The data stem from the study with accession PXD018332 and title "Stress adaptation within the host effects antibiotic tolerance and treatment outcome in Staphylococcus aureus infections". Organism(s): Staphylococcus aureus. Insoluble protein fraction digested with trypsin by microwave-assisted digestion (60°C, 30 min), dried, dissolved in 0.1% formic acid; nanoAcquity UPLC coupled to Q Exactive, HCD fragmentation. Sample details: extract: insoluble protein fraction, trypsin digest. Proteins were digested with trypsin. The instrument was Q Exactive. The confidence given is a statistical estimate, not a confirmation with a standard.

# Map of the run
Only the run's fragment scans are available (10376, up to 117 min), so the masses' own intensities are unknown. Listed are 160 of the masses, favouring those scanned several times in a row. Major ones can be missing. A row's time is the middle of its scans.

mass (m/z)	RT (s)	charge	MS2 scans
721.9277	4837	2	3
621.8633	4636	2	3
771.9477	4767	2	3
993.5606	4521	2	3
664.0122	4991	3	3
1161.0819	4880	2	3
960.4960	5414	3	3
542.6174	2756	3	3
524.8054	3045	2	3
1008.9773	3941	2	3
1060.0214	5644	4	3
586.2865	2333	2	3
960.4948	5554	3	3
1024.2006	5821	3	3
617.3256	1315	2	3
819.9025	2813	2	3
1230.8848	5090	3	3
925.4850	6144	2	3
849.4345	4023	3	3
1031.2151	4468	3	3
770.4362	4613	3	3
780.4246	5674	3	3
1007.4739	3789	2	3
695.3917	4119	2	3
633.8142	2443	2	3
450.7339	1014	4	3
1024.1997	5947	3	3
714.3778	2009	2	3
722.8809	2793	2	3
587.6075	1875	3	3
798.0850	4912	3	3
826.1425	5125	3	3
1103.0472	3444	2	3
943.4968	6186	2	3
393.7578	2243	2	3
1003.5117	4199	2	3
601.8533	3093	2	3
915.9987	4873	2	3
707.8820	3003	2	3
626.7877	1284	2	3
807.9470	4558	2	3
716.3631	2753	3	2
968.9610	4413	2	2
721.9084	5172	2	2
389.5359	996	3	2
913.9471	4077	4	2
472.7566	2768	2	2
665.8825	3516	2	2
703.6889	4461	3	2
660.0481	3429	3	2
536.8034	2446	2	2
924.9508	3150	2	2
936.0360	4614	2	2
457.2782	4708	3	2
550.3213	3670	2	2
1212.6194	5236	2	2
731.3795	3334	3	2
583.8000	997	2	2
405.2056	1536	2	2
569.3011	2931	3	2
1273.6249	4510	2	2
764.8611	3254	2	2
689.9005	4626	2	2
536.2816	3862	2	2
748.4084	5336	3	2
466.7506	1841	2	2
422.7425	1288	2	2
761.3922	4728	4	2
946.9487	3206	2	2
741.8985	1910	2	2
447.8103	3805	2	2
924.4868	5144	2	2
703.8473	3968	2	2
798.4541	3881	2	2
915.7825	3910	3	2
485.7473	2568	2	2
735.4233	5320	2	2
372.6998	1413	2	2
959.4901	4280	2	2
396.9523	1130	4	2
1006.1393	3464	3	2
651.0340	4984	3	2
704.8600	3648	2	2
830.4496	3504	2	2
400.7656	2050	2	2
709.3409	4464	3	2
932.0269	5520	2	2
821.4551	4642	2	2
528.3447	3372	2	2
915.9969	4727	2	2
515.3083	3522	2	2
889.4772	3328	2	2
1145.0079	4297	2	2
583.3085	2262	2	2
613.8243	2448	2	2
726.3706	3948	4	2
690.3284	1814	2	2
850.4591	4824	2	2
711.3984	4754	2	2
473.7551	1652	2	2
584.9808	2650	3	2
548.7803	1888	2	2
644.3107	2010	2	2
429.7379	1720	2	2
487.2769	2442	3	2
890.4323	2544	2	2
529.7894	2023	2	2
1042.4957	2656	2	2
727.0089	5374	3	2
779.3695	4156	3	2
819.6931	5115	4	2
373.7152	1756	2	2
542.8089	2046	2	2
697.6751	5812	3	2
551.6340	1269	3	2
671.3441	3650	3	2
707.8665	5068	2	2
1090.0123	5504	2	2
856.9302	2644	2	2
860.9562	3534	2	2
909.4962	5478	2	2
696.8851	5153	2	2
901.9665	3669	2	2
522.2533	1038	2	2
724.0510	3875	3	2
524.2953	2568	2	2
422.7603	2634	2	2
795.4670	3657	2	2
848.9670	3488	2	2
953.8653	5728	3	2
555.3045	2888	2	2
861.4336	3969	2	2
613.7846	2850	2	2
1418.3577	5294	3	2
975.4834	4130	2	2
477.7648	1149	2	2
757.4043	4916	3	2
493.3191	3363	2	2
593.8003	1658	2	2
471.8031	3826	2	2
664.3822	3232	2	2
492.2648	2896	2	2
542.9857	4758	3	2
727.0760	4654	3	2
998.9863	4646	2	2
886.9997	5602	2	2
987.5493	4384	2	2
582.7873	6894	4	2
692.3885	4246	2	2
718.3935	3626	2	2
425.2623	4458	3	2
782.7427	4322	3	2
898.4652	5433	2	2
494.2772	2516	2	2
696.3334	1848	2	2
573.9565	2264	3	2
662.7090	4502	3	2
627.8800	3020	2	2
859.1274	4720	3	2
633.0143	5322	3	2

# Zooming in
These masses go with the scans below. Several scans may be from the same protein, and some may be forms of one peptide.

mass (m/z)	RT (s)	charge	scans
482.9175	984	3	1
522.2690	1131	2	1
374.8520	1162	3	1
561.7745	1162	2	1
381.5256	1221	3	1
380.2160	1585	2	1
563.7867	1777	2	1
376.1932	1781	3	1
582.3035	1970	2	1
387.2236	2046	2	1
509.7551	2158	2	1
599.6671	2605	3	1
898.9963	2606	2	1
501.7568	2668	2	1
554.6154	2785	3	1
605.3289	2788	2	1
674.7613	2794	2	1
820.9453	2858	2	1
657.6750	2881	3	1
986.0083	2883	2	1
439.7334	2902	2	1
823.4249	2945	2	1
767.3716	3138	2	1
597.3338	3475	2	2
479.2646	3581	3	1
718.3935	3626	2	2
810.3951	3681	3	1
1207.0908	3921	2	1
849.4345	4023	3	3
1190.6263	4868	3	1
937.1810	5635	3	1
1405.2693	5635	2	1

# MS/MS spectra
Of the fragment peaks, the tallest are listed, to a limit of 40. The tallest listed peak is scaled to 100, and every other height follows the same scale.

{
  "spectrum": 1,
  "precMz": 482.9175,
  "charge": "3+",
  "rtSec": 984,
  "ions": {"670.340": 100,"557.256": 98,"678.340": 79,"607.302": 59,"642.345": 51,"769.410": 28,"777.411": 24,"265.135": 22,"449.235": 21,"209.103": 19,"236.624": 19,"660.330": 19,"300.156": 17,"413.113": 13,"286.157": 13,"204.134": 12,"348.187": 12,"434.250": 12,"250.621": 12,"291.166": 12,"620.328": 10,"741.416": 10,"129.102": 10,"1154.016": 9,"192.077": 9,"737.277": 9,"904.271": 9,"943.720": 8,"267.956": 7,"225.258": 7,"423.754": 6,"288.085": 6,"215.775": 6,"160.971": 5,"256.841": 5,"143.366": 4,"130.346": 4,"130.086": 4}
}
Fragment ions: y2+ +GK (204.134) | y3+ +S (291.166) | y4+ +G (348.187) | y5+ +T (449.235) | y7+ +GT (607.302) | y8+ +A (678.340) | y9+ +V (777.411) | b2+ +AH (209.103) | b5++ +GPH (250.621) | b6+ +G (557.256) | b7+ +L (670.340) | b8+ +V (769.410) | y1-H2O+ (129.102) | y1-NH3+ (130.086) | y8-H2O+ (660.330) | a7+ (642.345) | a8+ (741.416)
Interpretation: AHGPHGLVAGTTGSGK
P(correct): 99%
From: Type VII secretion system protein EssC (essC, Q932J9)

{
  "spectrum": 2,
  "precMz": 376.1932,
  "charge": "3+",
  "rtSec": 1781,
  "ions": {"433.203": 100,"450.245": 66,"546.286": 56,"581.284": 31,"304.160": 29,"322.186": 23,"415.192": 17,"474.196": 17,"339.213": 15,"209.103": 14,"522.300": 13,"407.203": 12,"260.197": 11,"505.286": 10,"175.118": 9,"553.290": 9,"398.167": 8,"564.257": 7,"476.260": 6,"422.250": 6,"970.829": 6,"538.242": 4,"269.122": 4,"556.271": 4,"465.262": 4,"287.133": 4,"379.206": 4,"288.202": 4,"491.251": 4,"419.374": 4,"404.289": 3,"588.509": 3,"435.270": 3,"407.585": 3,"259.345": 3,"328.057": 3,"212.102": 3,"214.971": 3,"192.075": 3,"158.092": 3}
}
Fragment ions: y1+ +R (175.118) | y2+ +E (304.160) | y3+ +E (433.203) | y4+ +L (546.286) | b2+ +AH (209.103) | b3+ +L (322.186) | b4+ +Q (450.245) | b5+ +M (581.284) | y1-NH3+ (158.092) | y2-NH3+ (287.133) | y3-H2O+ (415.192) | b5-NH3+ (564.257) | a4+ (422.250) | a5+ (553.290) | HLQ internal (379.206)
Interpretation: AHLQMLEER
P(correct): 99%
From: Threonine--tRNA ligase (thrS, P67584)

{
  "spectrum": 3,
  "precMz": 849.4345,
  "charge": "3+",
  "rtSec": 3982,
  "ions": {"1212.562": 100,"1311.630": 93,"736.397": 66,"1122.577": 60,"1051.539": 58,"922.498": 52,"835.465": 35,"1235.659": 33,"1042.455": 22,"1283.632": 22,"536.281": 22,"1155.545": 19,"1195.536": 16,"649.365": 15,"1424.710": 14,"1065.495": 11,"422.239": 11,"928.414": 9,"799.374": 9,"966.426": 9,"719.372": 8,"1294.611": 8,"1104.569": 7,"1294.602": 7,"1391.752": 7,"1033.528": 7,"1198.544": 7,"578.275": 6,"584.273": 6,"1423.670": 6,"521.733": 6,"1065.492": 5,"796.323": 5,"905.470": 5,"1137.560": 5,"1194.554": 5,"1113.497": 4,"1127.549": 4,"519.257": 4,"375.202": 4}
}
Fragment ions: y3+ +FQK (422.239) | y4+ +N (536.281) | y5+ +L (649.365) | y6+ +S (736.397) | y7+ +V (835.465) | y8+ +S (922.498) | y9+ +E (1051.539) | y10+ +A (1122.577) | y11+ +I (1235.659) | y13+ +GV (1391.752) | b7+ (799.374) | b8+ +E (928.414) | b9+ +N (1042.455) | b9++ (521.733) | b10+ +L (1155.545) | b10++ (578.275) | b11+ +G (1212.562) | b12+ +V (1311.630) | b13+ +I (1424.710) | y4-NH3+ (519.257) | y6-NH3+ (719.372) | y8-NH3+ (905.470) | y9-H2O+ (1033.528) | y10-H2O+ (1104.569) | b11-H2O+ (1194.554) | b11-NH3+ (1195.536) | b12-NH3+ (1294.602) | b21-H2O++ (1127.549) | a12+ (1283.632) | LNF internal (375.202)
Interpretation: FVEAQHSENLGVIAESVSLNFQK
P(correct): 99%
From: Dihydrolipoyl dehydrogenase (pdhD, P0A0E8)

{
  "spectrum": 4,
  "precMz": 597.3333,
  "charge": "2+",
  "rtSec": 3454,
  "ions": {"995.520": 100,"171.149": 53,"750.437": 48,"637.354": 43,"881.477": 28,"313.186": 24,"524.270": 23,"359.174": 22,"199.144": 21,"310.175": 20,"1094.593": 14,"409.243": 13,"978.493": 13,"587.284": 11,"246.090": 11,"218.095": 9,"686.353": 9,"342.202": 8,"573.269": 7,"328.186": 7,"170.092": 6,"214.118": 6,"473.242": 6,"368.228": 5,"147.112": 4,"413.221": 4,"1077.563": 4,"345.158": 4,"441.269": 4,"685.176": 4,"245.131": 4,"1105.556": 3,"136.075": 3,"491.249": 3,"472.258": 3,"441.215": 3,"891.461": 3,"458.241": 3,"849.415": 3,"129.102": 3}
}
Fragment ions: y1+ +K (147.112) | y2+ +Y (310.175) | y3+ +V (409.243) | y4+ +D (524.270) | y5+ +I (637.354) | y6+ +I (750.437) | y7+ +M (881.477) | y8+ +N (995.520) | y9+ +V (1094.593) | b2+ +VV (199.144) | b3+ +N (313.186) | y1-H2O+ (129.102) | y8-NH3+ (978.493) | y9-NH3+ (1077.563) | a2+ (171.149) | VN internal (214.118) | NM-CO internal (218.095) | MI internal (245.131) | NM internal (246.090) | IDV internal (328.186) | IID internal (342.202) | VNM internal (345.158) | NMI internal (359.174) | IIDV internal (441.269) | VNMI internal (458.241) | NMII internal (472.258) | MIID internal (473.242) | IDVY internal (491.249) | immonium Y (136.075)
Interpretation: VVNMIIDVYK
P(correct): 99%
From: Threonine--tRNA ligase (thrS, P67584)

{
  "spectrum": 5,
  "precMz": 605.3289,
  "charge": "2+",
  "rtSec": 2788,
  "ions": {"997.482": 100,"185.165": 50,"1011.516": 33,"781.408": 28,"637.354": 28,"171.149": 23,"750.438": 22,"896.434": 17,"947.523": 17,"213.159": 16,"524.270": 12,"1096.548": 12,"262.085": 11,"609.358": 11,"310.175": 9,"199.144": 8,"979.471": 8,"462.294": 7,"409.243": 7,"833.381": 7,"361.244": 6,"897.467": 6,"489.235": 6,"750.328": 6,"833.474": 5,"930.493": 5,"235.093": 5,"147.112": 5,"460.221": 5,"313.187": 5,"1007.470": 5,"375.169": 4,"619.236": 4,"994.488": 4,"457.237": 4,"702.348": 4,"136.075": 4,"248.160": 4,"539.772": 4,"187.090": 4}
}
Against scan 4, this peptide measures about 15.99 Da heavier. Shared peaks include that scan's b2+, b3+, y1+, y2+, y3+, y4+, y5+ and y6+. Shifted by that mass: that scan's y7+ to 897.467, y8+ to 1011.516.
Fragment ions: y1+ +K (147.112) | y2+ +Y (310.175) | y3+ +V (409.243) | y4+ +D (524.270) | y5+ +I (637.354) | y6+ +I (750.438) | y7+ +M[Oxidation] (897.467) | y8+ +N (1011.516) | b2+ +VV (199.144) | b3+ +N (313.187) | b4+ +M[Oxidation] (460.221) | y7-CH4SO+ (833.474) | y8-CH4SO+ (947.523) | y8-NH3+ (994.488) | a2+ (171.149) | NM[Oxidation]I internal (375.169) | M[Oxidation]IID internal (489.235) | immonium Y (136.075)
Interpretation: VVNM[Oxidation]IIDVYK
P(correct): 99%
From: Threonine--tRNA ligase (thrS, P67584)

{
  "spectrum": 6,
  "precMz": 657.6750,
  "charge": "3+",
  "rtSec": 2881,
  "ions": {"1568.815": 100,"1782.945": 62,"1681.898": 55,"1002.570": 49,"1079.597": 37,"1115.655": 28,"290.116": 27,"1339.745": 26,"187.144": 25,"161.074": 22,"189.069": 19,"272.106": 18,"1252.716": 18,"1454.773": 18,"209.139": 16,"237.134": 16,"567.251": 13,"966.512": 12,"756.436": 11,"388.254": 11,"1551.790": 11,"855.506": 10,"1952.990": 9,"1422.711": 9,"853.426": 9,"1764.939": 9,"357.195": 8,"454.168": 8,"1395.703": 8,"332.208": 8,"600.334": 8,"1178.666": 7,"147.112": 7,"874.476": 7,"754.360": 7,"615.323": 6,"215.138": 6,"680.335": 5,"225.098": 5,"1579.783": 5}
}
Fragment ions: y1+ +K (147.112) | y3+ +QI (388.254) | y5+ +PD (600.334) | y6+ +R (756.436) | y7+ +V (855.506) | y8+ +F (1002.570) | y9+ +I (1115.655) | y10+ +H (1252.716) | y11+ +S (1339.745) | y12+ +D (1454.773) | y13+ +N (1568.815) | y14+ +L (1681.898) | y15+ +T (1782.945) | b2+ +GM (189.069) | b3+ +T (290.116) | y13-NH3+ (1551.790) | y15-H2O+ (1764.939) | b3-H2O+ (272.106) | a2+ (161.074) | TL-CO internal (187.144) | TL internal (215.138) | SH internal (225.098) | NDSH internal (454.168)
Interpretation: GMTLNDSHIFVRPDQIK
P(correct): 99%
From: Threonine--tRNA ligase (thrS, P67584)
Further peaks fit a co-eluting peptide: HVLIVYDDLTK/2 at m/z 658.37, with b2+ (237.134) | y6+ (754.360) | y7+ (853.426) | y8+ (966.512) | y9+ (1079.597) | y10+ (1178.666)

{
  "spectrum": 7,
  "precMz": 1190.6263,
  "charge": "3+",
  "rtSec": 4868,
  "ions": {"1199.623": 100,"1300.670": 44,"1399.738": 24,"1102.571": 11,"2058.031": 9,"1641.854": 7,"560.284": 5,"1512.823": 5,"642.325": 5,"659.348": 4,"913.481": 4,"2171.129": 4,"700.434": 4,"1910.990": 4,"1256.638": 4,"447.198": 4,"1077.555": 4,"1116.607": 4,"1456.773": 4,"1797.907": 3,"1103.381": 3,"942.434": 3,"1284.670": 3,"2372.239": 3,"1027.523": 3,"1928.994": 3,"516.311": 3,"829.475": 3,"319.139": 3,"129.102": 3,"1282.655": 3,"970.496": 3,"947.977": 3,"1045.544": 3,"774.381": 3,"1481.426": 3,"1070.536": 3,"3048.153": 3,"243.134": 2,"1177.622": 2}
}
Fragment ions: y4+ (516.311) | y6+ +AL (700.434) | y7+ +E (829.475) | y9+ +SE (1045.544) | y10+ +G (1102.571) | y11+ +P (1199.623) | y12+ +T (1300.670) | y13+ +V (1399.738) | y14+ +I (1512.823) | y15+ +E (1641.854) | b3+ +FNG (319.139) | b4+ +Q (447.198) | b5+ +L (560.284) | b6+ +V (659.348) | b7+ +D (774.381) | b10+ +LTK (1116.607) | b18+ (1928.994) | b19+ +E (2058.031) | b20+ +I (2171.129) | y12-H2O+ (1282.655) | b6-NH3+ (642.325) | b9-H2O+ (970.496) | b17-H2O+ (1797.907) | b18-H2O+ (1910.990) | b20-NH3++ (1077.555) | LE internal (243.134)
Interpretation: FNGQLVDLTKPLETDGSIEIVTPGSEEALEVLR
P(correct): 99%
From: a variant or close relative of Threonine--tRNA ligase (thrS, P67584)

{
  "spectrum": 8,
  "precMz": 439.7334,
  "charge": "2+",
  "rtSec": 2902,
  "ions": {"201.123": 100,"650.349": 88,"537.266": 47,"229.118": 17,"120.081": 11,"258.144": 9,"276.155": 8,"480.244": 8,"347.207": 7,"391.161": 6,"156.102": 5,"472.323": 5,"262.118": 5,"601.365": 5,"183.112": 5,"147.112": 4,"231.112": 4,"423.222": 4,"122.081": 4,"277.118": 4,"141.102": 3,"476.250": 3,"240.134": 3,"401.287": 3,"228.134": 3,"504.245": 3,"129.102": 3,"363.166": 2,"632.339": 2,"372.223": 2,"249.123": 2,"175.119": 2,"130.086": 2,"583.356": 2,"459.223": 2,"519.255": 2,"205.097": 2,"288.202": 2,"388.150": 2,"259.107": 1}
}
Fragment ions: y1+ +K (147.112) | y2+ +E (276.155) | y3+ +F (423.222) | y4+ +G (480.244) | y5+ +G (537.266) | y6+ +L (650.349) | b2+ +DI (229.118) | y1-H2O+ (129.102) | y1-NH3+ (130.086) | y2-H2O+ (258.144) | y5-H2O+ (519.255) | y6-H2O+ (632.339) | a2+ (201.123) | GF internal (205.097) | LGG internal (228.134) | FE-CO internal (249.123) | FE-H2O internal (259.107) | GGF internal (262.118) | FE internal (277.118) | GGFE internal (391.161) | immonium F (120.081)
Interpretation: DILGGFEK
P(correct): 99%
From: Dihydrolipoyl dehydrogenase (pdhD, P0A0E8)

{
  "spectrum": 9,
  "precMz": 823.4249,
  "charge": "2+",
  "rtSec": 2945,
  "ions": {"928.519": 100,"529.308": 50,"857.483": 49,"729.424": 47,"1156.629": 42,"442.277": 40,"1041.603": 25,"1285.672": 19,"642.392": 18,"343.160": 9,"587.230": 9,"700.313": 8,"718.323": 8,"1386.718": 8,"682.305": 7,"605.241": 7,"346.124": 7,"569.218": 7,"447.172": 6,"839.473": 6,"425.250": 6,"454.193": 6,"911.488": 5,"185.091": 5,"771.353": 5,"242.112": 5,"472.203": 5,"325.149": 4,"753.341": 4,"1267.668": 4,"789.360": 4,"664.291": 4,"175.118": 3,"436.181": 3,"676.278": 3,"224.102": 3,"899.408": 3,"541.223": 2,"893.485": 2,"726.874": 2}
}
Fragment ions: y1+ +R (175.118) | y4+ +PGL (442.277) | y5+ +S (529.308) | y6+ +I (642.392) | y7+ +S (729.424) | y8+ +Q (857.483) | y9+ +A (928.519) | y10+ +I (1041.603) | y11+ +D (1156.629) | y12+ +E (1285.672) | y13+ +T (1386.718) | b6+ (605.241) | b7+ +I (718.323) | b8+ +A (789.360) | y4-NH3+ (425.250) | y8-H2O+ (839.473) | y9-NH3+ (911.488) | y12-H2O+ (1267.668) | b3-H2O+ (242.112) | b4-H2O+ (343.160) | b5-H2O+ (472.203) | b6-H2O+ (587.230) | b7-H2O+ (700.313) | b8-H2O+ (771.353) | b9-H2O+ (899.408) | SP internal (185.091) | TED internal (346.124) | TTED internal (447.172)
Interpretation: GTTTEDIAQSISPGLR
P(correct): 99%
From: Threonine--tRNA ligase (thrS, P67584)

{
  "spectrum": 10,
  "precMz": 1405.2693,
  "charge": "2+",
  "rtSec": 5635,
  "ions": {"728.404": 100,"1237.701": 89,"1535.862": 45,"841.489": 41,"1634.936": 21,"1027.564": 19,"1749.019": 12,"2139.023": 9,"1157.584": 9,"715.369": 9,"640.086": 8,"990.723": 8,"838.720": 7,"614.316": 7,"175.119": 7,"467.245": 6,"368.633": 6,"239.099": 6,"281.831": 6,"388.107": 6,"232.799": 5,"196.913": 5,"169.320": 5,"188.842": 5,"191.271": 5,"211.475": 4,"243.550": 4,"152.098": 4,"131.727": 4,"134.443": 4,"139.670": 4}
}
Fragment ions: y1+ +R (175.119) | y7+ (728.404) | y8+ +L (841.489) | y9+ +W (1027.564) | y11+ +PL (1237.701) | y15+ (1535.862) | y16+ +V (1634.936) | b4-H2O+ (467.245) | b5-H2O+ (614.316) | b6-H2O+ (715.369) | b10-H2O+ (1157.584)
Interpretation: ELELFTNSQLVGAGLPLWLPNGATIR
P(correct): 90%
From: Threonine--tRNA ligase (thrS, P67584)

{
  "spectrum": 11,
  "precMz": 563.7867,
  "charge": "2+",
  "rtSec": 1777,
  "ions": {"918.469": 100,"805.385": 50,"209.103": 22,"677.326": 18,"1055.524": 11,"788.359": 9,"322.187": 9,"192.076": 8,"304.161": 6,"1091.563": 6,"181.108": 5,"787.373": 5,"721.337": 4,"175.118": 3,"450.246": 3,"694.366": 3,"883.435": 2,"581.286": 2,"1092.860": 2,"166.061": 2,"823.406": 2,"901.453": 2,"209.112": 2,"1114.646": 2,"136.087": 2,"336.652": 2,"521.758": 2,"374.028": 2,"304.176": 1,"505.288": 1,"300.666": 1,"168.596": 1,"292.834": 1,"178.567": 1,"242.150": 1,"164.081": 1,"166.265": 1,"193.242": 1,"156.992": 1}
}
Same neutral mass as scan 2, at another charge and at about the same time. Recurring here: that scan's b2+, b3+, b4+, b5+, y1+ and y2+.
Fragment ions: y1+ +R (175.118) | y2+ +E (304.161) | y5+ +MLE (677.326) | y6+ +Q (805.385) | y7+ +L (918.469) | y8+ +H (1055.524) | b2+ +AH (209.103) | b3+ +L (322.187) | b4+ +Q (450.246) | b5+ +M (581.286) | b6+ +L (694.366) | b7+ +E (823.406) | y6-H2O+ (787.373) | y6-NH3+ (788.359) | b3-H2O+ (304.176) | a2+ (181.108) | LQ internal (242.150)
Interpretation: AHLQMLEER
P(correct): 99%
From: Threonine--tRNA ligase (thrS, P67584)

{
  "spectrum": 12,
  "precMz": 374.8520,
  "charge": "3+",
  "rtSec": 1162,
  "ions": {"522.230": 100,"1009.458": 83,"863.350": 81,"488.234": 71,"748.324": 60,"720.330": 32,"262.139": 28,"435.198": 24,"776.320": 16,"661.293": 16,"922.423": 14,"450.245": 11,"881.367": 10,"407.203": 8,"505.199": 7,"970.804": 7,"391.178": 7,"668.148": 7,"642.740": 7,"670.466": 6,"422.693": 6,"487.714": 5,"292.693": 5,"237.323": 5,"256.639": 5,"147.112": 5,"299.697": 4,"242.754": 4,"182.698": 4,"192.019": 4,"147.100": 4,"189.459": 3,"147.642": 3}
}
Fragment ions: y1+ +K (147.112) | y2+ +D (262.139) | y3+ +E (391.178) | y4+ +P (488.234) | y7+ +YRD (922.423) | y8+ +S (1009.458) | b7-NH3++ (422.693) | SYR internal (407.203) | YRD internal (435.198) | SYRD internal (522.230)
Interpretation: LSYRDPEDK
P(correct): 99%
From: Threonine--tRNA ligase (thrS, P67584)

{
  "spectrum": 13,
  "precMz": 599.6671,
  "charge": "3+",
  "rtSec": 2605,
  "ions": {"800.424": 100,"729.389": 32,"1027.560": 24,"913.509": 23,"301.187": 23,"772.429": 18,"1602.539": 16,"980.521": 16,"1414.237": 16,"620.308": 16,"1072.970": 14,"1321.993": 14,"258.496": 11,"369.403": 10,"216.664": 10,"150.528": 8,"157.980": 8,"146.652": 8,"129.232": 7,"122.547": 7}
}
Fragment ions: y3+ +PGK (301.187) | b7+ (729.389) | b8+ +A (800.424) | b9+ +L (913.509) | b10+ +N (1027.560) | a8+ (772.429)
Interpretation: RVIDSTGALNLQEVPGK
P(correct): 90%
From: Dihydrolipoyl dehydrogenase (pdhD, P0A0E8)

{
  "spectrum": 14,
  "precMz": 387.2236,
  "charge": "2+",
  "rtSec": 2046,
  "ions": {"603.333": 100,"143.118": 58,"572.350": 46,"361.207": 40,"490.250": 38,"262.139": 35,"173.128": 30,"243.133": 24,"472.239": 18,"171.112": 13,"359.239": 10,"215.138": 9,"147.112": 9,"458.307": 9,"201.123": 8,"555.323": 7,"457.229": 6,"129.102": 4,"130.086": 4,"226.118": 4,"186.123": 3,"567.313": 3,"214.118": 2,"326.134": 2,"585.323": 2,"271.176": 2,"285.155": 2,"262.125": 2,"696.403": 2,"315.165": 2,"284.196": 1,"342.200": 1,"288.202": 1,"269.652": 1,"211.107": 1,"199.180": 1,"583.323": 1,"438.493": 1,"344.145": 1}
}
Fragment ions: y1+ +K (147.112) | y2+ +D (262.139) | y3+ +V (361.207) | y4+ +E (490.250) | y5+ +L (603.333) | b2+ +GL (171.112) | b3+ +L (284.196) | y1-H2O+ (129.102) | y1-NH3+ (130.086) | y4-H2O+ (472.239) | y5-H2O+ (585.323) | a2+ (143.118) | LE-CO internal (215.138) | LE internal (243.133) | EVD-H2O internal (326.134) | LEV internal (342.200) | EVD internal (344.145) | LEVD internal (457.229)
Interpretation: GLLEVDK
P(correct): 99%
From: Dihydrolipoyl dehydrogenase (pdhD, P0A0E8)

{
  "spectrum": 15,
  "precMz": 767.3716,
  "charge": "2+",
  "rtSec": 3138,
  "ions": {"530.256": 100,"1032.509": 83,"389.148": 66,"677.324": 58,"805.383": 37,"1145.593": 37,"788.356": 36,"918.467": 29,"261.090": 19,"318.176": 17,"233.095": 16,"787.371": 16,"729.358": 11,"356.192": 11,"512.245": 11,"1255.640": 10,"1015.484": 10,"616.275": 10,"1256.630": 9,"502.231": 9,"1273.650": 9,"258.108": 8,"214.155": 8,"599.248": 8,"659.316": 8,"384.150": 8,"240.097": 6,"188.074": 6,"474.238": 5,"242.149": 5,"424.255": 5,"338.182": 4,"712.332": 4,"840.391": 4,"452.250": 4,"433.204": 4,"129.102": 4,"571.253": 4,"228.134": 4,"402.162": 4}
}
Fragment ions: y3+ +GNK (318.176) | y4+ +D (433.204) | y5+ +P (530.256) | y6+ +F (677.324) | y7+ +Q (805.383) | y8+ +I (918.467) | y9+ +N (1032.509) | y10+ +I (1145.593) | y11+ +Q (1273.650) | b2+ +ME (261.090) | b3+ +Q (389.148) | b4+ +I (502.231) | b5+ +N (616.275) | b6+ +I (729.358) | y1-H2O+ (129.102) | y5-H2O+ (512.245) | y6-H2O+ (659.316) | y7-H2O+ (787.371) | y7-NH3+ (788.356) | y9-NH3+ (1015.484) | y11-H2O+ (1255.640) | y11-NH3+ (1256.630) | b5-NH3+ (599.248) | b6-NH3+ (712.332) | b7-NH3+ (840.391) | a2+ (233.095) | a4+ (474.238) | QI-CO internal (214.155) | IN internal (228.134) | EQ-H2O internal (240.097) | QI internal (242.149) | EQ internal (258.108) | QIN internal (356.192) | PDGN internal (384.150)
Interpretation: MEQINIQFPDGNK
P(correct): 99%
From: Threonine--tRNA ligase (thrS, P67584)

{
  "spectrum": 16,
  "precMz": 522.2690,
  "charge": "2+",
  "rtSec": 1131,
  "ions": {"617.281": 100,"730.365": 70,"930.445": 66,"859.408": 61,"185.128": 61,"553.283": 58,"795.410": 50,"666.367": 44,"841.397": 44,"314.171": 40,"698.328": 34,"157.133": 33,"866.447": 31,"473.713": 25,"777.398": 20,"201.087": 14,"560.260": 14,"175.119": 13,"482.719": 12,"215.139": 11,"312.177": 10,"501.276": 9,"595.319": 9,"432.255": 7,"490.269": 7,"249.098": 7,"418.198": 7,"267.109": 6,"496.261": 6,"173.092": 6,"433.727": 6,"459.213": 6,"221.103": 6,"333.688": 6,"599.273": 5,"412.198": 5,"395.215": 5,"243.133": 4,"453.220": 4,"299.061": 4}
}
Fragment ions: y1+ +R (175.119) | y2+ +H (312.177) | y3+ +M[Oxidation] (459.213) | y4+ +T (560.260) | y5+ +G (617.281) | y6+ +L (730.365) | y7+ +E (859.408) | y8+ +A (930.445) | b2+ +IA (185.128) | b3+ +E (314.171) | y3-CH4SO+ (395.215) | y4-CH4SO+ (496.261) | y5-CH4SO+ (553.283) | y5-H2O+ (599.273) | y6-CH4SO+ (666.367) | y7-CH4SO+ (795.410) | y7-H2O+ (841.397) | y8-CH4SO+ (866.447) | a2+ (157.133) | prec-CH4SO++ (490.269) | AE-CO internal (173.092) | AE internal (201.087) | EL-CO internal (215.139) | EL internal (243.133)
Interpretation: IAELGTM[Oxidation]HR
P(correct): 99%
From: Threonine--tRNA ligase (thrS, P67584)

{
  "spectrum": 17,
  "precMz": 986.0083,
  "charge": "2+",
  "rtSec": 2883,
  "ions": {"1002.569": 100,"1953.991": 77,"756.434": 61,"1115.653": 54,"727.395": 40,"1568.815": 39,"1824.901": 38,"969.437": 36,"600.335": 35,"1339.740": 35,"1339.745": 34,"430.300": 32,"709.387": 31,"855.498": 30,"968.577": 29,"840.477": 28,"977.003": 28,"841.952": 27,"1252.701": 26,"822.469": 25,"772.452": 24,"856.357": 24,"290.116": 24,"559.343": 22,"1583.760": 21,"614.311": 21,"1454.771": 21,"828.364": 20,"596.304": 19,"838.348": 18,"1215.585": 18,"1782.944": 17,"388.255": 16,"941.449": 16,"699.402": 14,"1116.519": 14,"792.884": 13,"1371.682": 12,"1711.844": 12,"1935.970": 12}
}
Same neutral mass as scan 6, at another charge and at about the same time. The peaks in common include that scan's y6+, y7+, y8+, y9+, y11+, y12+, y13+ and y15+.
Fragment ions: y3+ +QIK (388.255) | y5+ +PD (600.335) | y6+ +R (756.434) | y7+ +V (855.498) | y8+ +F (1002.569) | y9+ +I (1115.653) | y11+ +SH (1339.745) | y12+ +D (1454.771) | y13+ +N (1568.815) | y15+ +TL (1782.944) | b3+ +GMT (290.116) | b8+ (856.357) | b9+ +I (969.437) | b10+ +F (1116.519) | b11+ +V (1215.585) | b12+ +R (1371.682) | b14+ +PD (1583.760) | b16+ +QI (1824.901) | b8-H2O+ (838.348) | a8+ (828.364) | a9+ (941.449) | prec-H2O++ (977.003)
Interpretation: GMTLNDSHIFVRPDQIK
P(correct): 99%
From: Threonine--tRNA ligase (thrS, P67584)

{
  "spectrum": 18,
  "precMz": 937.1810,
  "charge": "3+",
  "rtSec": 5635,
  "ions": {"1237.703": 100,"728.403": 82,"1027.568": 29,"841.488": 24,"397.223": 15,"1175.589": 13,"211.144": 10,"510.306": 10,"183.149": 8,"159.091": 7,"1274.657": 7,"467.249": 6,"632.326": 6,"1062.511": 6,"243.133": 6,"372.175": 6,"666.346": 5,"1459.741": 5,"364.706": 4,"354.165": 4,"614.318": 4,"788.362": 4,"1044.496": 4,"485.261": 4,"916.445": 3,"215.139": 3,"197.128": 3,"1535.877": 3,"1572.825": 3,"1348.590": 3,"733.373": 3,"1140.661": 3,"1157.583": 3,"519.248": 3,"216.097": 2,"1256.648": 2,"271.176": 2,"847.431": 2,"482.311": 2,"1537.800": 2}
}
The same neutral mass as scan 10, in a different charge state and at about the same time. Shared peaks include that scan's y7+, y8+, y9+, y11+ and y15+.
Fragment ions: y7+ (728.403) | y7++ (364.706) | y8+ +L (841.488) | y9+ +W (1027.568) | y10+ +L (1140.661) | y11+ +P (1237.703) | y15+ (1535.877) | b2+ +EL (243.133) | b3+ +E (372.175) | b4+ +L (485.261) | b5+ +F (632.326) | b6+ +T (733.373) | b7+ +N (847.431) | b9+ +SQ (1062.511) | b10+ +L (1175.589) | b11+ +V (1274.657) | b14+ +GAG (1459.741) | b15+ +L (1572.825) | y2-NH3+ (271.176) | b3-H2O+ (354.165) | b4-H2O+ (467.249) | b5-H2O+ (614.318) | b8-H2O+ (916.445) | b9-H2O+ (1044.496) | b10-H2O+ (1157.583) | b11-H2O+ (1256.648) | a2+ (215.139) | LP-CO internal (183.149) | LP internal (211.144) | TN internal (216.097) | PLW internal (397.223) | LPLW internal (510.306) | immonium W (159.091)
Interpretation: ELELFTNSQLVGAGLPLWLPNGATIR
P(correct): 99%
From: Threonine--tRNA ligase (thrS, P67584)

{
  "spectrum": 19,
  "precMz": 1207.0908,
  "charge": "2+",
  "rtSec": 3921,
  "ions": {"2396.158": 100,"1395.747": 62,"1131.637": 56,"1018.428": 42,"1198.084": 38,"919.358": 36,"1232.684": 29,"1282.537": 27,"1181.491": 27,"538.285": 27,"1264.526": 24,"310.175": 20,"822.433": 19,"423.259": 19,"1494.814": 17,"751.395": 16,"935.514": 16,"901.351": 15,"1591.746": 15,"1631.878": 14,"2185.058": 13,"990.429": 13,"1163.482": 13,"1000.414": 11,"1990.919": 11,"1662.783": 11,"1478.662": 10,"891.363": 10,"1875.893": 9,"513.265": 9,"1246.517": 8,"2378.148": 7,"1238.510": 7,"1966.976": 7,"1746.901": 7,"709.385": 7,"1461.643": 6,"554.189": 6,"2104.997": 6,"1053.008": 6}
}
Fragment ions: y2+ +YK (310.175) | y3+ +L (423.259) | y4+ +D (538.285) | y6+ +NV (751.395) | y7+ +A (822.433) | y8+ +L (935.514) | y10+ +PV (1131.637) | y11+ +T (1232.684) | y12+ +Y (1395.747) | y13+ +V (1494.814) | y14+ +H (1631.878) | y15+ +D (1746.901) | y17+ +GY (1966.976) | y19+ +SM (2185.058) | b8+ (919.358) | b9+ +V (1018.428) | b10+ +Y (1181.491) | b11+ +T (1282.537) | b13+ +PV (1478.662) | b14+ +L (1591.746) | b15+ +A (1662.783) | b17+ +NV (1875.893) | b18+ +D (1990.919) | b8-H2O+ (901.351) | b9-H2O+ (1000.414) | b10-H2O+ (1163.482) | b11-H2O+ (1264.526) | a8+ (891.363) | a9+ (990.429) | prec-H2O++ (1198.084)
Interpretation: EVSMGYDHVYTPVLANVDLYK
P(correct): 99%
From: Threonine--tRNA ligase (thrS, P67584)

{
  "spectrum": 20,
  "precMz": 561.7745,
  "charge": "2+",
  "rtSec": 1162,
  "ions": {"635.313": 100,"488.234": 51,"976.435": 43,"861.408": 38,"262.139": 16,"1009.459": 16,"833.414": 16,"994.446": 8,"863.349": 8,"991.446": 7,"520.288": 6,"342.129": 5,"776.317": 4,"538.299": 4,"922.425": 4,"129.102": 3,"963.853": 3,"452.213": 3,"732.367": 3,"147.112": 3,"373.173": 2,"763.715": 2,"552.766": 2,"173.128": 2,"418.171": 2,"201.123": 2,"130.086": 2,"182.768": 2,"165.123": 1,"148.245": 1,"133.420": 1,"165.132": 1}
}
Same neutral mass as scan 12, at another charge and at about the same time. Recurring here: scan 12's y1+, y2+, y4+, y7+ and y8+.
Fragment ions: y1+ +K (147.112) | y2+ +D (262.139) | y4+ +PE (488.234) | y7+ +YRD (922.425) | y8+ +S (1009.459) | b2+ +LS (201.123) | b4+ +YR (520.288) | b5+ +D (635.313) | b6+ +P (732.367) | b7+ +E (861.408) | b8+ +D (976.435) | y1-H2O+ (129.102) | y1-NH3+ (130.086) | y3-H2O+ (373.173) | y8-H2O+ (991.446) | a2+ (173.128) | a7+ (833.414) | prec-H2O++ (552.766) | DPE internal (342.129)
Interpretation: LSYRDPEDK
P(correct): 99%
From: Threonine--tRNA ligase (thrS, P67584)

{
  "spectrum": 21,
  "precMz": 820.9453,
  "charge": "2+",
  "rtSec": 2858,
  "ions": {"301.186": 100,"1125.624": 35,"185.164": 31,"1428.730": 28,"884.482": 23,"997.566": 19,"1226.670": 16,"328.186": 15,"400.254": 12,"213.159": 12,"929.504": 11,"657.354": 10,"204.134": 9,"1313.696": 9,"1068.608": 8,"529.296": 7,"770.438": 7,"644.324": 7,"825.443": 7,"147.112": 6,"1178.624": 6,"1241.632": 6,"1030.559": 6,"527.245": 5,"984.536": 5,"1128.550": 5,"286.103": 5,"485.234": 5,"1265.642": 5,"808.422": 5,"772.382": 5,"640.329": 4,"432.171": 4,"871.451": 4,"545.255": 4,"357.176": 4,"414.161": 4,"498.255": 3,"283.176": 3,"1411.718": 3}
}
Relative to scan 13, the neutral mass is about 156.10 Da lighter. Shared peaks include scan 13's y3+. Moved by the same mass: scan 13's b8+ to 644.324 (b7+ here), b10+ to 871.451 (b9+ here).
Fragment ions: y1+ +K (147.112) | y2+ +G (204.134) | y3+ +P (301.186) | y4+ +V (400.254) | y5+ +E (529.296) | y6+ +Q (657.354) | y7+ +L (770.438) | y8+ +N (884.482) | y9+ +L (997.566) | y10+ +A (1068.608) | y11+ +G (1125.624) | y12+ +T (1226.670) | y13+ +S (1313.696) | y14+ +D (1428.730) | b2+ +VI (213.159) | b3+ +D (328.186) | b7+ (644.324) | b9+ +LN (871.451) | b10+ +L (984.536) | b12+ +QE (1241.632) | y3-H2O+ (283.176) | y6-NH3+ (640.329) | b5-H2O+ (498.255) | a2+ (185.164) | QEV internal (357.176) | NLQE internal (485.234)
Interpretation: VIDSTGALNLQEVPGK
P(correct): 99%
From: Dihydrolipoyl dehydrogenase (pdhD, P0A0E8)

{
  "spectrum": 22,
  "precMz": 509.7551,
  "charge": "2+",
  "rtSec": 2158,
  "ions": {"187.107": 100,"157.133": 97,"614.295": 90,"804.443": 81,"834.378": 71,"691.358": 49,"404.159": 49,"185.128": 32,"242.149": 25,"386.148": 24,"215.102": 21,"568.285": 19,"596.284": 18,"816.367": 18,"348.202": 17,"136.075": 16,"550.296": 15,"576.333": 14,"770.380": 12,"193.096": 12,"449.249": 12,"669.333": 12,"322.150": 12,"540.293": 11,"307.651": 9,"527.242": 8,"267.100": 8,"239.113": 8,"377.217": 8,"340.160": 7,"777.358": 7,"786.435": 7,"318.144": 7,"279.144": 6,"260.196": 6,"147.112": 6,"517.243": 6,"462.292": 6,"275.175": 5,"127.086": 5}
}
Fragment ions: y2+ +TM[Oxidation] (267.100) | y3+ +H (404.159) | y4+ +I (517.243) | y5+ +P (614.295) | y5++ (307.651) | y6+ +Y (777.358) | y7+ +G (834.378) | b2+ +AI (185.128) | b3+ +G (242.149) | y3-CH4SO+ (340.160) | y3-H2O+ (386.148) | y5-CH4SO+ (550.296) | y5-H2O+ (596.284) | y7-CH4SO+ (770.380) | y7-H2O+ (816.367) | a2+ (157.133) | HT internal (239.113) | GYP internal (318.144) | PIH internal (348.202) | PIHT internal (449.249) | immonium Y (136.075)
Interpretation: AIGYPIHTM[Oxidation]
P(correct): 99%
From: Dihydrolipoyl dehydrogenase (pdhD, P0A0E8)

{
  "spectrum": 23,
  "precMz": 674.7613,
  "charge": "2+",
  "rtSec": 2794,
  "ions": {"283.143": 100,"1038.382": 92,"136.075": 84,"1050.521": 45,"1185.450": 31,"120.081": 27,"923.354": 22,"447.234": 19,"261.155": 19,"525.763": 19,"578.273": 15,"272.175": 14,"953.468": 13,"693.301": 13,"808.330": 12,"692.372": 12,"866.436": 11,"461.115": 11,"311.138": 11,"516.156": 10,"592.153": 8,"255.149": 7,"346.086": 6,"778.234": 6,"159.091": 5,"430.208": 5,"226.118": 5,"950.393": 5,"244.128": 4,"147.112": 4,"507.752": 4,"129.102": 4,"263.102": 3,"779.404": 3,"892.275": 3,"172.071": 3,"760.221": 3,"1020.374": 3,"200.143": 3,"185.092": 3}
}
Fragment ions: y1+ +K (147.112) | y2+ +N (261.155) | y3+ +W (447.234) | y4+ +M (578.273) | y5+ +D (693.301) | y6+ +D (808.330) | y7+ +D (923.354) | y8+ +D (1038.382) | y9+ +F (1185.450) | b2+ +YF (311.138) | y1-H2O+ (129.102) | y2-NH3+ (244.128) | y3-NH3+ (430.208) | y8-H2O+ (1020.374) | a2+ (283.143) | FD internal (263.102) | DDD internal (346.086) | DDDD internal (461.115) | immonium F (120.081) | immonium Y (136.075) | immonium W (159.091)
Interpretation: YFDDDDMWNK
P(correct): 99%
From: Threonine--tRNA ligase (thrS, P67584)

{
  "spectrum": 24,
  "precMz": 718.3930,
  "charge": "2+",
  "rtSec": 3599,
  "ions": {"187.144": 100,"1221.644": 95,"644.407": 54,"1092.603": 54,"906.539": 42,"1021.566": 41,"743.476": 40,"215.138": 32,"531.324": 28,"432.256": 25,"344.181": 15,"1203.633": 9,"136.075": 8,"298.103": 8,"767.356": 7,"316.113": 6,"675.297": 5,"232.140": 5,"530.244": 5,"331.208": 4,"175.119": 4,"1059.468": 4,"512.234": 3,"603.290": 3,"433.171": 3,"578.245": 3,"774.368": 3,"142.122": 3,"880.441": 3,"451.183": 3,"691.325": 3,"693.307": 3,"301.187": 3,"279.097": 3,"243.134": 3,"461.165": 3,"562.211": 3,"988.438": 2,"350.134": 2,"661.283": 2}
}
Fragment ions: y1+ +R (175.119) | y2+ +G (232.140) | y3+ +V (331.208) | y4+ +T (432.256) | y5+ +V (531.324) | y6+ +L (644.407) | y7+ +V (743.476) | y8+ +Y (906.539) | y9+ +D (1021.566) | y10+ +A (1092.603) | y11+ +E (1221.644) | b2+ +TI (215.138) | b3+ +E (344.181) | b5+ +AD (530.244) | b6+ +Y (693.307) | y11-H2O+ (1203.633) | b5-H2O+ (512.234) | b6-H2O+ (675.297) | b7-H2O+ (774.368) | a2+ (187.144) | IE internal (243.134) | DY internal (279.097) | EAD-H2O internal (298.103) | EAD internal (316.113) | ADY internal (350.134) | immonium Y (136.075)
Interpretation: TIEADYVLVTVGR
P(correct): 99%
From: Dihydrolipoyl dehydrogenase (pdhD, P0A0E8)

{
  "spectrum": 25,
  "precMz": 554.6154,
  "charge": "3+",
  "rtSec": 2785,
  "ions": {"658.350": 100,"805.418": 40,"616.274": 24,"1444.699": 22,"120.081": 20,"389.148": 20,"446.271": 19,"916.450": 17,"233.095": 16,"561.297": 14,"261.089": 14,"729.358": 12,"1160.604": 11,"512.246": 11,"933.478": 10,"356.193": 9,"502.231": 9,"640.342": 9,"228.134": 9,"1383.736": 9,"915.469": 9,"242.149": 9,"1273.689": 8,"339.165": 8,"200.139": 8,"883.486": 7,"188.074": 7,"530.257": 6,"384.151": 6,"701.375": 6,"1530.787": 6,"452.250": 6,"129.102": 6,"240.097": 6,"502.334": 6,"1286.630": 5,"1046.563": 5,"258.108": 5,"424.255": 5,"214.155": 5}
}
Against scan 15, the neutral mass is about 128.10 Da heavier. Recurring here: scan 15's b2+, b3+, b4+, b5+ and b6+. Moved by the same mass: scan 15's y3+ to 446.271 (y4+ here), y4+ to 561.297 (y5+ here), y5+ to 658.350 (y6+ here), y6+ to 805.418 (y7+ here), y7+ to 933.478 (y8+ here).
Fragment ions: y4+ (446.271) | y5+ +D (561.297) | y6+ +P (658.350) | y7+ +F (805.418) | y8+ +Q (933.478) | y9+ +I (1046.563) | y10+ +N (1160.604) | y11+ +I (1273.689) | y12++ +Q (701.375) | y13+ +E (1530.787) | b2+ +ME (261.089) | b3+ +Q (389.148) | b4+ +I (502.231) | b5+ +N (616.274) | b6+ +I (729.358) | y1-H2O+ (129.102) | y6-H2O+ (640.342) | y8-H2O+ (915.469) | y8-NH3+ (916.450) | y12-H2O+ (1383.736) | a2+ (233.095) | IN-CO internal (200.139) | QI-CO internal (214.155) | IN internal (228.134) | EQ-H2O internal (240.097) | QI internal (242.149) | EQ internal (258.108) | QIN internal (356.193) | PDGN internal (384.151) | PDGNK internal (512.246) | immonium F (120.081)
Interpretation: MEQINIQFPDGNKK
P(correct): 99%
From: Threonine--tRNA ligase (thrS, P67584)

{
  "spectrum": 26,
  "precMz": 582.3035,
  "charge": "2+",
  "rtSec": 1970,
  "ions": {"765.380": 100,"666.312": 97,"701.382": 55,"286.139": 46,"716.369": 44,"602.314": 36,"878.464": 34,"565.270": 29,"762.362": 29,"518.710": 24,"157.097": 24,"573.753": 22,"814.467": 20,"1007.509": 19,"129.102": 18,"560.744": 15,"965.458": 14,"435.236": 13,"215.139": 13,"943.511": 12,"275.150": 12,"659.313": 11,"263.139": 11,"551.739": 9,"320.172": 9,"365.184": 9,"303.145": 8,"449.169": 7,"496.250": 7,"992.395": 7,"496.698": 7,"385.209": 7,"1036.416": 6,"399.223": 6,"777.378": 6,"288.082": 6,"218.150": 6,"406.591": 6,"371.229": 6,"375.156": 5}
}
Fragment ions: y2+ +AK (218.150) | y3+ +M[Oxidation] (365.184) | y5+ +EA (565.270) | y6+ +T (666.312) | y7+ +V (765.380) | y8+ +I (878.464) | y9+ +E (1007.509) | b2+ +GV (157.097) | b3+ +E (286.139) | b4+ +I (399.223) | y6-CH4SO+ (602.314) | y7-CH4SO+ (701.382) | y8-CH4SO+ (814.467) | y9-CH4SO+ (943.511) | a2+ (129.102) | a4+ (371.229) | TEAM[Oxidation] internal (449.169)
Interpretation: GVEIVTEAM[Oxidation]AK
P(correct): 99%
From: Dihydrolipoyl dehydrogenase (pdhD, P0A0E8)

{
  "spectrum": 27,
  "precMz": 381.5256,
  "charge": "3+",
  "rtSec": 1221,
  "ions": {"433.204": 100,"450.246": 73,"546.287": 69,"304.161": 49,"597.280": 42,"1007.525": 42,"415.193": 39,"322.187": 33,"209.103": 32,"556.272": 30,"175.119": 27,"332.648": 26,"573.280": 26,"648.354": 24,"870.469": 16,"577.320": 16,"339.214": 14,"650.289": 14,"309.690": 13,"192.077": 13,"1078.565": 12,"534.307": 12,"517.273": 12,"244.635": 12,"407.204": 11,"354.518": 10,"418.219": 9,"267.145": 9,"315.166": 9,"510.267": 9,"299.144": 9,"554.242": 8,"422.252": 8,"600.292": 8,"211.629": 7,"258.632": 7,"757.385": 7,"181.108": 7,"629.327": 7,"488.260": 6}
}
Compared with scan 11, the neutral mass is about 16.00 Da heavier. Shared peaks include scan 11's b2+, b3+, b4+, y1+ and y2+. Shifted by that mass: scan 11's b5+ to 597.280.
Fragment ions: y1+ +R (175.119) | y2+ +E (304.161) | y3+ +E (433.204) | y4+ +L (546.287) | b2+ +AH (209.103) | b3+ +L (322.187) | b4+ +Q (450.246) | b5+ +M[Oxidation] (597.280) | b5++ (299.144) | y3-H2O+ (415.193) | y5-CH4SO+ (629.327) | y6-CH4SO+ (757.385) | y7-CH4SO+ (870.469) | y8-CH4SO+ (1007.525) | a2+ (181.108) | a4+ (422.252)
Interpretation: AHLQM[Oxidation]LEER
P(correct): 99%
From: Threonine--tRNA ligase (thrS, P67584)

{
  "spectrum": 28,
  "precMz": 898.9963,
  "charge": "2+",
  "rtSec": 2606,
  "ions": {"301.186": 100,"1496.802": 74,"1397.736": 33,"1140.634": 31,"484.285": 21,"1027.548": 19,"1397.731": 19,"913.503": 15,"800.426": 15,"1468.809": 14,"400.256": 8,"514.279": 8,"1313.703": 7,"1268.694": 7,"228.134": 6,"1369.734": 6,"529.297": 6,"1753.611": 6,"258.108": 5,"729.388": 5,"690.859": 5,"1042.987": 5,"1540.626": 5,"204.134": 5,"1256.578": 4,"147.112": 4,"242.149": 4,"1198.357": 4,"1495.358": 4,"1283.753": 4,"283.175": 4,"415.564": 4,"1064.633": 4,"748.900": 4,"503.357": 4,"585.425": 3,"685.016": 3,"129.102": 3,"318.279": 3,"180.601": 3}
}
Same neutral mass as scan 13, in a different charge state and at about the same time. Shared peaks include that scan's b7+, b8+, b9+, b10+ and y3+.
Fragment ions: y1+ +K (147.112) | y2+ +G (204.134) | y3+ +P (301.186) | y4+ +V (400.256) | y5+ +E (529.297) | y13+ (1313.703) | b4+ (484.285) | b7+ +STG (729.388) | b8+ +A (800.426) | b9+ +L (913.503) | b10+ +N (1027.548) | b10++ (514.279) | b11+ +L (1140.634) | b12+ +Q (1268.694) | b13+ +E (1397.736) | b14+ +V (1496.802) | b14++ (748.900) | y1-H2O+ (129.102) | y3-H2O+ (283.175) | b13-NH3++ (690.859) | a13+ (1369.734) | a14+ (1468.809) | LN internal (228.134) | LQ internal (242.149) | QE internal (258.108)
Interpretation: RVIDSTGALNLQEVPGK
P(correct): 99%
From: Dihydrolipoyl dehydrogenase (pdhD, P0A0E8)

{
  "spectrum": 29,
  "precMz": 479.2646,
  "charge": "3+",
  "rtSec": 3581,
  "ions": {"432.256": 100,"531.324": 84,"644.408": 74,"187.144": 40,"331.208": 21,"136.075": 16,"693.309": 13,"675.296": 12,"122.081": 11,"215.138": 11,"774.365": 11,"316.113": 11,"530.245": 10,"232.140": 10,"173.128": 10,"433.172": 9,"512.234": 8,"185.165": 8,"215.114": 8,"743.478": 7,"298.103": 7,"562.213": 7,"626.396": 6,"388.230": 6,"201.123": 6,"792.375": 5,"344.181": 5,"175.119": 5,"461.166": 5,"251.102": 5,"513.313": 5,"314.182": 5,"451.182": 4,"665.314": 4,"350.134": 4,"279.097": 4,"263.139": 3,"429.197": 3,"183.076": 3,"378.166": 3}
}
Same neutral mass as scan 24, at another charge and at about the same time. The peaks in common include scan 24's b6+, y1+, y2+, y3+, y4+, y5+, y6+ and y7+.
Fragment ions: y1+ +R (175.119) | y2+ +G (232.140) | y3+ +V (331.208) | y4+ +T (432.256) | y5+ +V (531.324) | y6+ +L (644.408) | y7+ +V (743.478) | b2+ +TI (215.138) | b3+ +E (344.181) | b5+ +AD (530.245) | b6+ +Y (693.309) | b7+ +V (792.375) | y2-NH3+ (215.114) | y3-NH3+ (314.182) | y5-H2O+ (513.313) | y6-H2O+ (626.396) | b5-H2O+ (512.234) | b6-H2O+ (675.296) | b7-H2O+ (774.365) | a2+ (187.144) | a6+ (665.314) | VT-CO internal (173.128) | VT internal (201.123) | DY-CO internal (251.102) | YV internal (263.139) | DY internal (279.097) | EAD-H2O internal (298.103) | EAD internal (316.113) | ADY internal (350.134) | DYV internal (378.166) | IEAD internal (429.197) | immonium Y (136.075)
Interpretation: TIEADYVLVTVGR
P(correct): 99%
From: Dihydrolipoyl dehydrogenase (pdhD, P0A0E8)

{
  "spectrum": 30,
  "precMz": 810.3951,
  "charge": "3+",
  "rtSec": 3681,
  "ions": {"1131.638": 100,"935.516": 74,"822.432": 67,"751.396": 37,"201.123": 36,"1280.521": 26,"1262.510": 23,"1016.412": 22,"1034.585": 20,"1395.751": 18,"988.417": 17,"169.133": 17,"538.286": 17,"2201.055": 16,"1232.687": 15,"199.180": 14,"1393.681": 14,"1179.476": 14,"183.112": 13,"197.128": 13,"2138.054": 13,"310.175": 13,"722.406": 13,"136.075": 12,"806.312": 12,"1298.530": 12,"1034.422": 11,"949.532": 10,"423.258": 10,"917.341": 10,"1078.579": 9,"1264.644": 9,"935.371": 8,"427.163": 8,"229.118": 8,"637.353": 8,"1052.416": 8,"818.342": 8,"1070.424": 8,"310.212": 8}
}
Compared with scan 19, this peptide measures about 16.00 Da heavier. The peaks in common include that scan's y3+, y4+, y6+, y7+, y8+, y10+, y11+ and y12+. Moved by the same mass: scan 19's b9+ to 1034.422, b11+ to 1298.530, y19+ to 2201.055.
Fragment ions: y2+ +YK (310.175) | y3+ +L (423.258) | y4+ +D (538.286) | y5+ +V (637.353) | y6+ +N (751.396) | y7+ +A (822.432) | y8+ +L (935.516) | y9+ +V (1034.585) | y10+ +P (1131.638) | y11+ +T (1232.687) | y12+ +Y (1395.751) | y19+ (2201.055) | b2+ +EV (229.118) | b9+ (1034.422) | b11+ +YT (1298.530) | b8-H2O+ (917.341) | b9-H2O+ (1016.412) | b10-H2O+ (1179.476) | b11-H2O+ (1280.521) | a2+ (201.123) | PV-CO internal (169.133) | PV internal (197.128) | PVL internal (310.212) | immonium Y (136.075)
Interpretation: EVSM[Oxidation]GYDHVYTPVLANVDLYK
P(correct): 99%
From: Threonine--tRNA ligase (thrS, P67584)

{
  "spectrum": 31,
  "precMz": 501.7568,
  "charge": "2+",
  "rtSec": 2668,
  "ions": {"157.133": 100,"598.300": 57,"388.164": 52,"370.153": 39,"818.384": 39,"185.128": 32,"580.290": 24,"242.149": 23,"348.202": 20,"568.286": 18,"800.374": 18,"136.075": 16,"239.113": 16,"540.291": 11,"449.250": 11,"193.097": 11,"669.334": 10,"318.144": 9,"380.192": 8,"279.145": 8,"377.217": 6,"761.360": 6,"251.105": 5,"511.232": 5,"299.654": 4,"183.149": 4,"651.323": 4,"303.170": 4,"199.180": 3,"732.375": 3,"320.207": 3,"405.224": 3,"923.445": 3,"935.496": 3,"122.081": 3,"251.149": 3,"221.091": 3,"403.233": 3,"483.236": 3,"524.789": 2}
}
Against scan 22, this peptide measures about 16.00 Da lighter. Recurring here: scan 22's b2+ and b3+. Shifted by that mass, divided by the ion's charge: scan 22's y2+ to 251.105, y3+ to 388.164, y5+ to 598.300, y5++ to 299.654, y6+ to 761.360.
Fragment ions: y2+ +TM (251.105) | y3+ +H (388.164) | y5+ +PI (598.300) | y5++ (299.654) | y6+ +Y (761.360) | y7+ +G (818.384) | b2+ +AI (185.128) | b3+ +G (242.149) | y3-H2O+ (370.153) | y4-H2O+ (483.236) | y5-H2O+ (580.290) | y7-H2O+ (800.374) | a2+ (157.133) | GY-CO internal (193.097) | GY internal (221.091) | HT internal (239.113) | IH internal (251.149) | GYP internal (318.144) | PIH internal (348.202) | PIHT internal (449.250) | immonium Y (136.075)
Interpretation: AIGYPIHTM
P(correct): 99%
From: Dihydrolipoyl dehydrogenase (pdhD, P0A0E8)

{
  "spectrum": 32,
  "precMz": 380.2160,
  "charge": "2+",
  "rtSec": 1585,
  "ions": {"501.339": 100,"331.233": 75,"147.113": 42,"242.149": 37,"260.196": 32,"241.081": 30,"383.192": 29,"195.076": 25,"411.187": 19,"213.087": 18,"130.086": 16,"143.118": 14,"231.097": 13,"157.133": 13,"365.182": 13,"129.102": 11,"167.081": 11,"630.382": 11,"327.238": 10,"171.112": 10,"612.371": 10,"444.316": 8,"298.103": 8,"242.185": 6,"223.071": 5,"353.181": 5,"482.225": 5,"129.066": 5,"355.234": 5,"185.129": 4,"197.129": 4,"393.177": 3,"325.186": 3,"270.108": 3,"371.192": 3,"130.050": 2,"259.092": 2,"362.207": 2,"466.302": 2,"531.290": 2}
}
Fragment ions: y1+ +K (147.113) | y2+ +I (260.196) | y3+ +A (331.233) | y4+ +L (444.316) | y5+ +G (501.339) | y6+ +E (630.382) | b2+ +EE (259.092) | y1-H2O+ (129.102) | y1-NH3+ (130.086) | y2-H2O+ (242.185) | y6-H2O+ (612.371) | b2-H2O+ (241.081) | b3-H2O+ (298.103) | b4-H2O+ (411.187) | b5-H2O+ (482.225) | a2+ (231.097) | GL-CO internal (143.118) | LA-CO internal (157.133) | GL internal (171.112) | LA internal (185.129) | GLA internal (242.149) | GLAI internal (355.234) | EGLA internal (371.192)
Interpretation: EEGLAIK
P(correct): 99%
From: Dihydrolipoyl dehydrogenase (pdhD, P0A0E8)

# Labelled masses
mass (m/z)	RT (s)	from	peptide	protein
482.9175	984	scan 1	AHGPHGLVAGTTGSGK	essC
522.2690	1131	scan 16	IAELGTM[Oxidation]HR	thrS
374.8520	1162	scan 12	LSYRDPEDK	thrS
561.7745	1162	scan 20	LSYRDPEDK	thrS
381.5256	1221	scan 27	AHLQM[Oxidation]LEER	thrS
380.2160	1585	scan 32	EEGLAIK	pdhD
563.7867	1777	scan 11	AHLQMLEER	thrS
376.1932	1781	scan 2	AHLQMLEER	thrS
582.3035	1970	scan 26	GVEIVTEAM[Oxidation]AK	pdhD
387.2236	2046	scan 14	GLLEVDK	pdhD
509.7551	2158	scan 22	AIGYPIHTM[Oxidation]	pdhD
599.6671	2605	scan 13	RVIDSTGALNLQEVPGK	pdhD
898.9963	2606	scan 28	RVIDSTGALNLQEVPGK	pdhD
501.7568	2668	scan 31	AIGYPIHTM	pdhD
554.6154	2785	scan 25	MEQINIQFPDGNKK	thrS
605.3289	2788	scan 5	VVNM[Oxidation]IIDVYK	thrS
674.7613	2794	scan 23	YFDDDDMWNK	thrS
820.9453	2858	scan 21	VIDSTGALNLQEVPGK	pdhD
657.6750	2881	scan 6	GMTLNDSHIFVRPDQIK	thrS
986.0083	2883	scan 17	GMTLNDSHIFVRPDQIK	thrS
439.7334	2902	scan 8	DILGGFEK	pdhD
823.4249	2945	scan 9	GTTTEDIAQSISPGLR	thrS
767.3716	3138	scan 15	MEQINIQFPDGNK	thrS
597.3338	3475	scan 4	VVNMIIDVYK	thrS
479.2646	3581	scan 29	TIEADYVLVTVGR	pdhD
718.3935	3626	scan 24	TIEADYVLVTVGR	pdhD
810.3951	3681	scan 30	EVSM[Oxidation]GYDHVYTPVLANVDLYK	thrS
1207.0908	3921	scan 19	EVSMGYDHVYTPVLANVDLYK	thrS
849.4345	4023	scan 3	FVEAQHSENLGVIAESVSLNFQK	pdhD
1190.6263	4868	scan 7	FNGQLVDLTKPLETDGSIEIVTPGSEEALEVLR	a variant or close relative of thrS
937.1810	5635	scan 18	ELELFTNSQLVGAGLPLWLPNGATIR	thrS
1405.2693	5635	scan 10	ELELFTNSQLVGAGLPLWLPNGATIR	thrS

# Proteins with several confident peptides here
- Scans 2, 4, 5, 6, 7, 9, 10, 11, 12, 15, 16, 17, 18, 19, 20, 23, 25, 27 and 30: 12 peptides of Threonine--tRNA ligase (thrS, P67584) or of its close relatives.
- Scans 3, 8, 13, 14, 21, 22, 24, 26, 28, 29, 31 and 32: 9 peptides of Dihydrolipoyl dehydrogenase (pdhD, P0A0E8). These scans cover residues 65-87, 162-178, 210-217, 231-241, 262-274, 294-300, 370-376 and 460-468 of its 468 residues.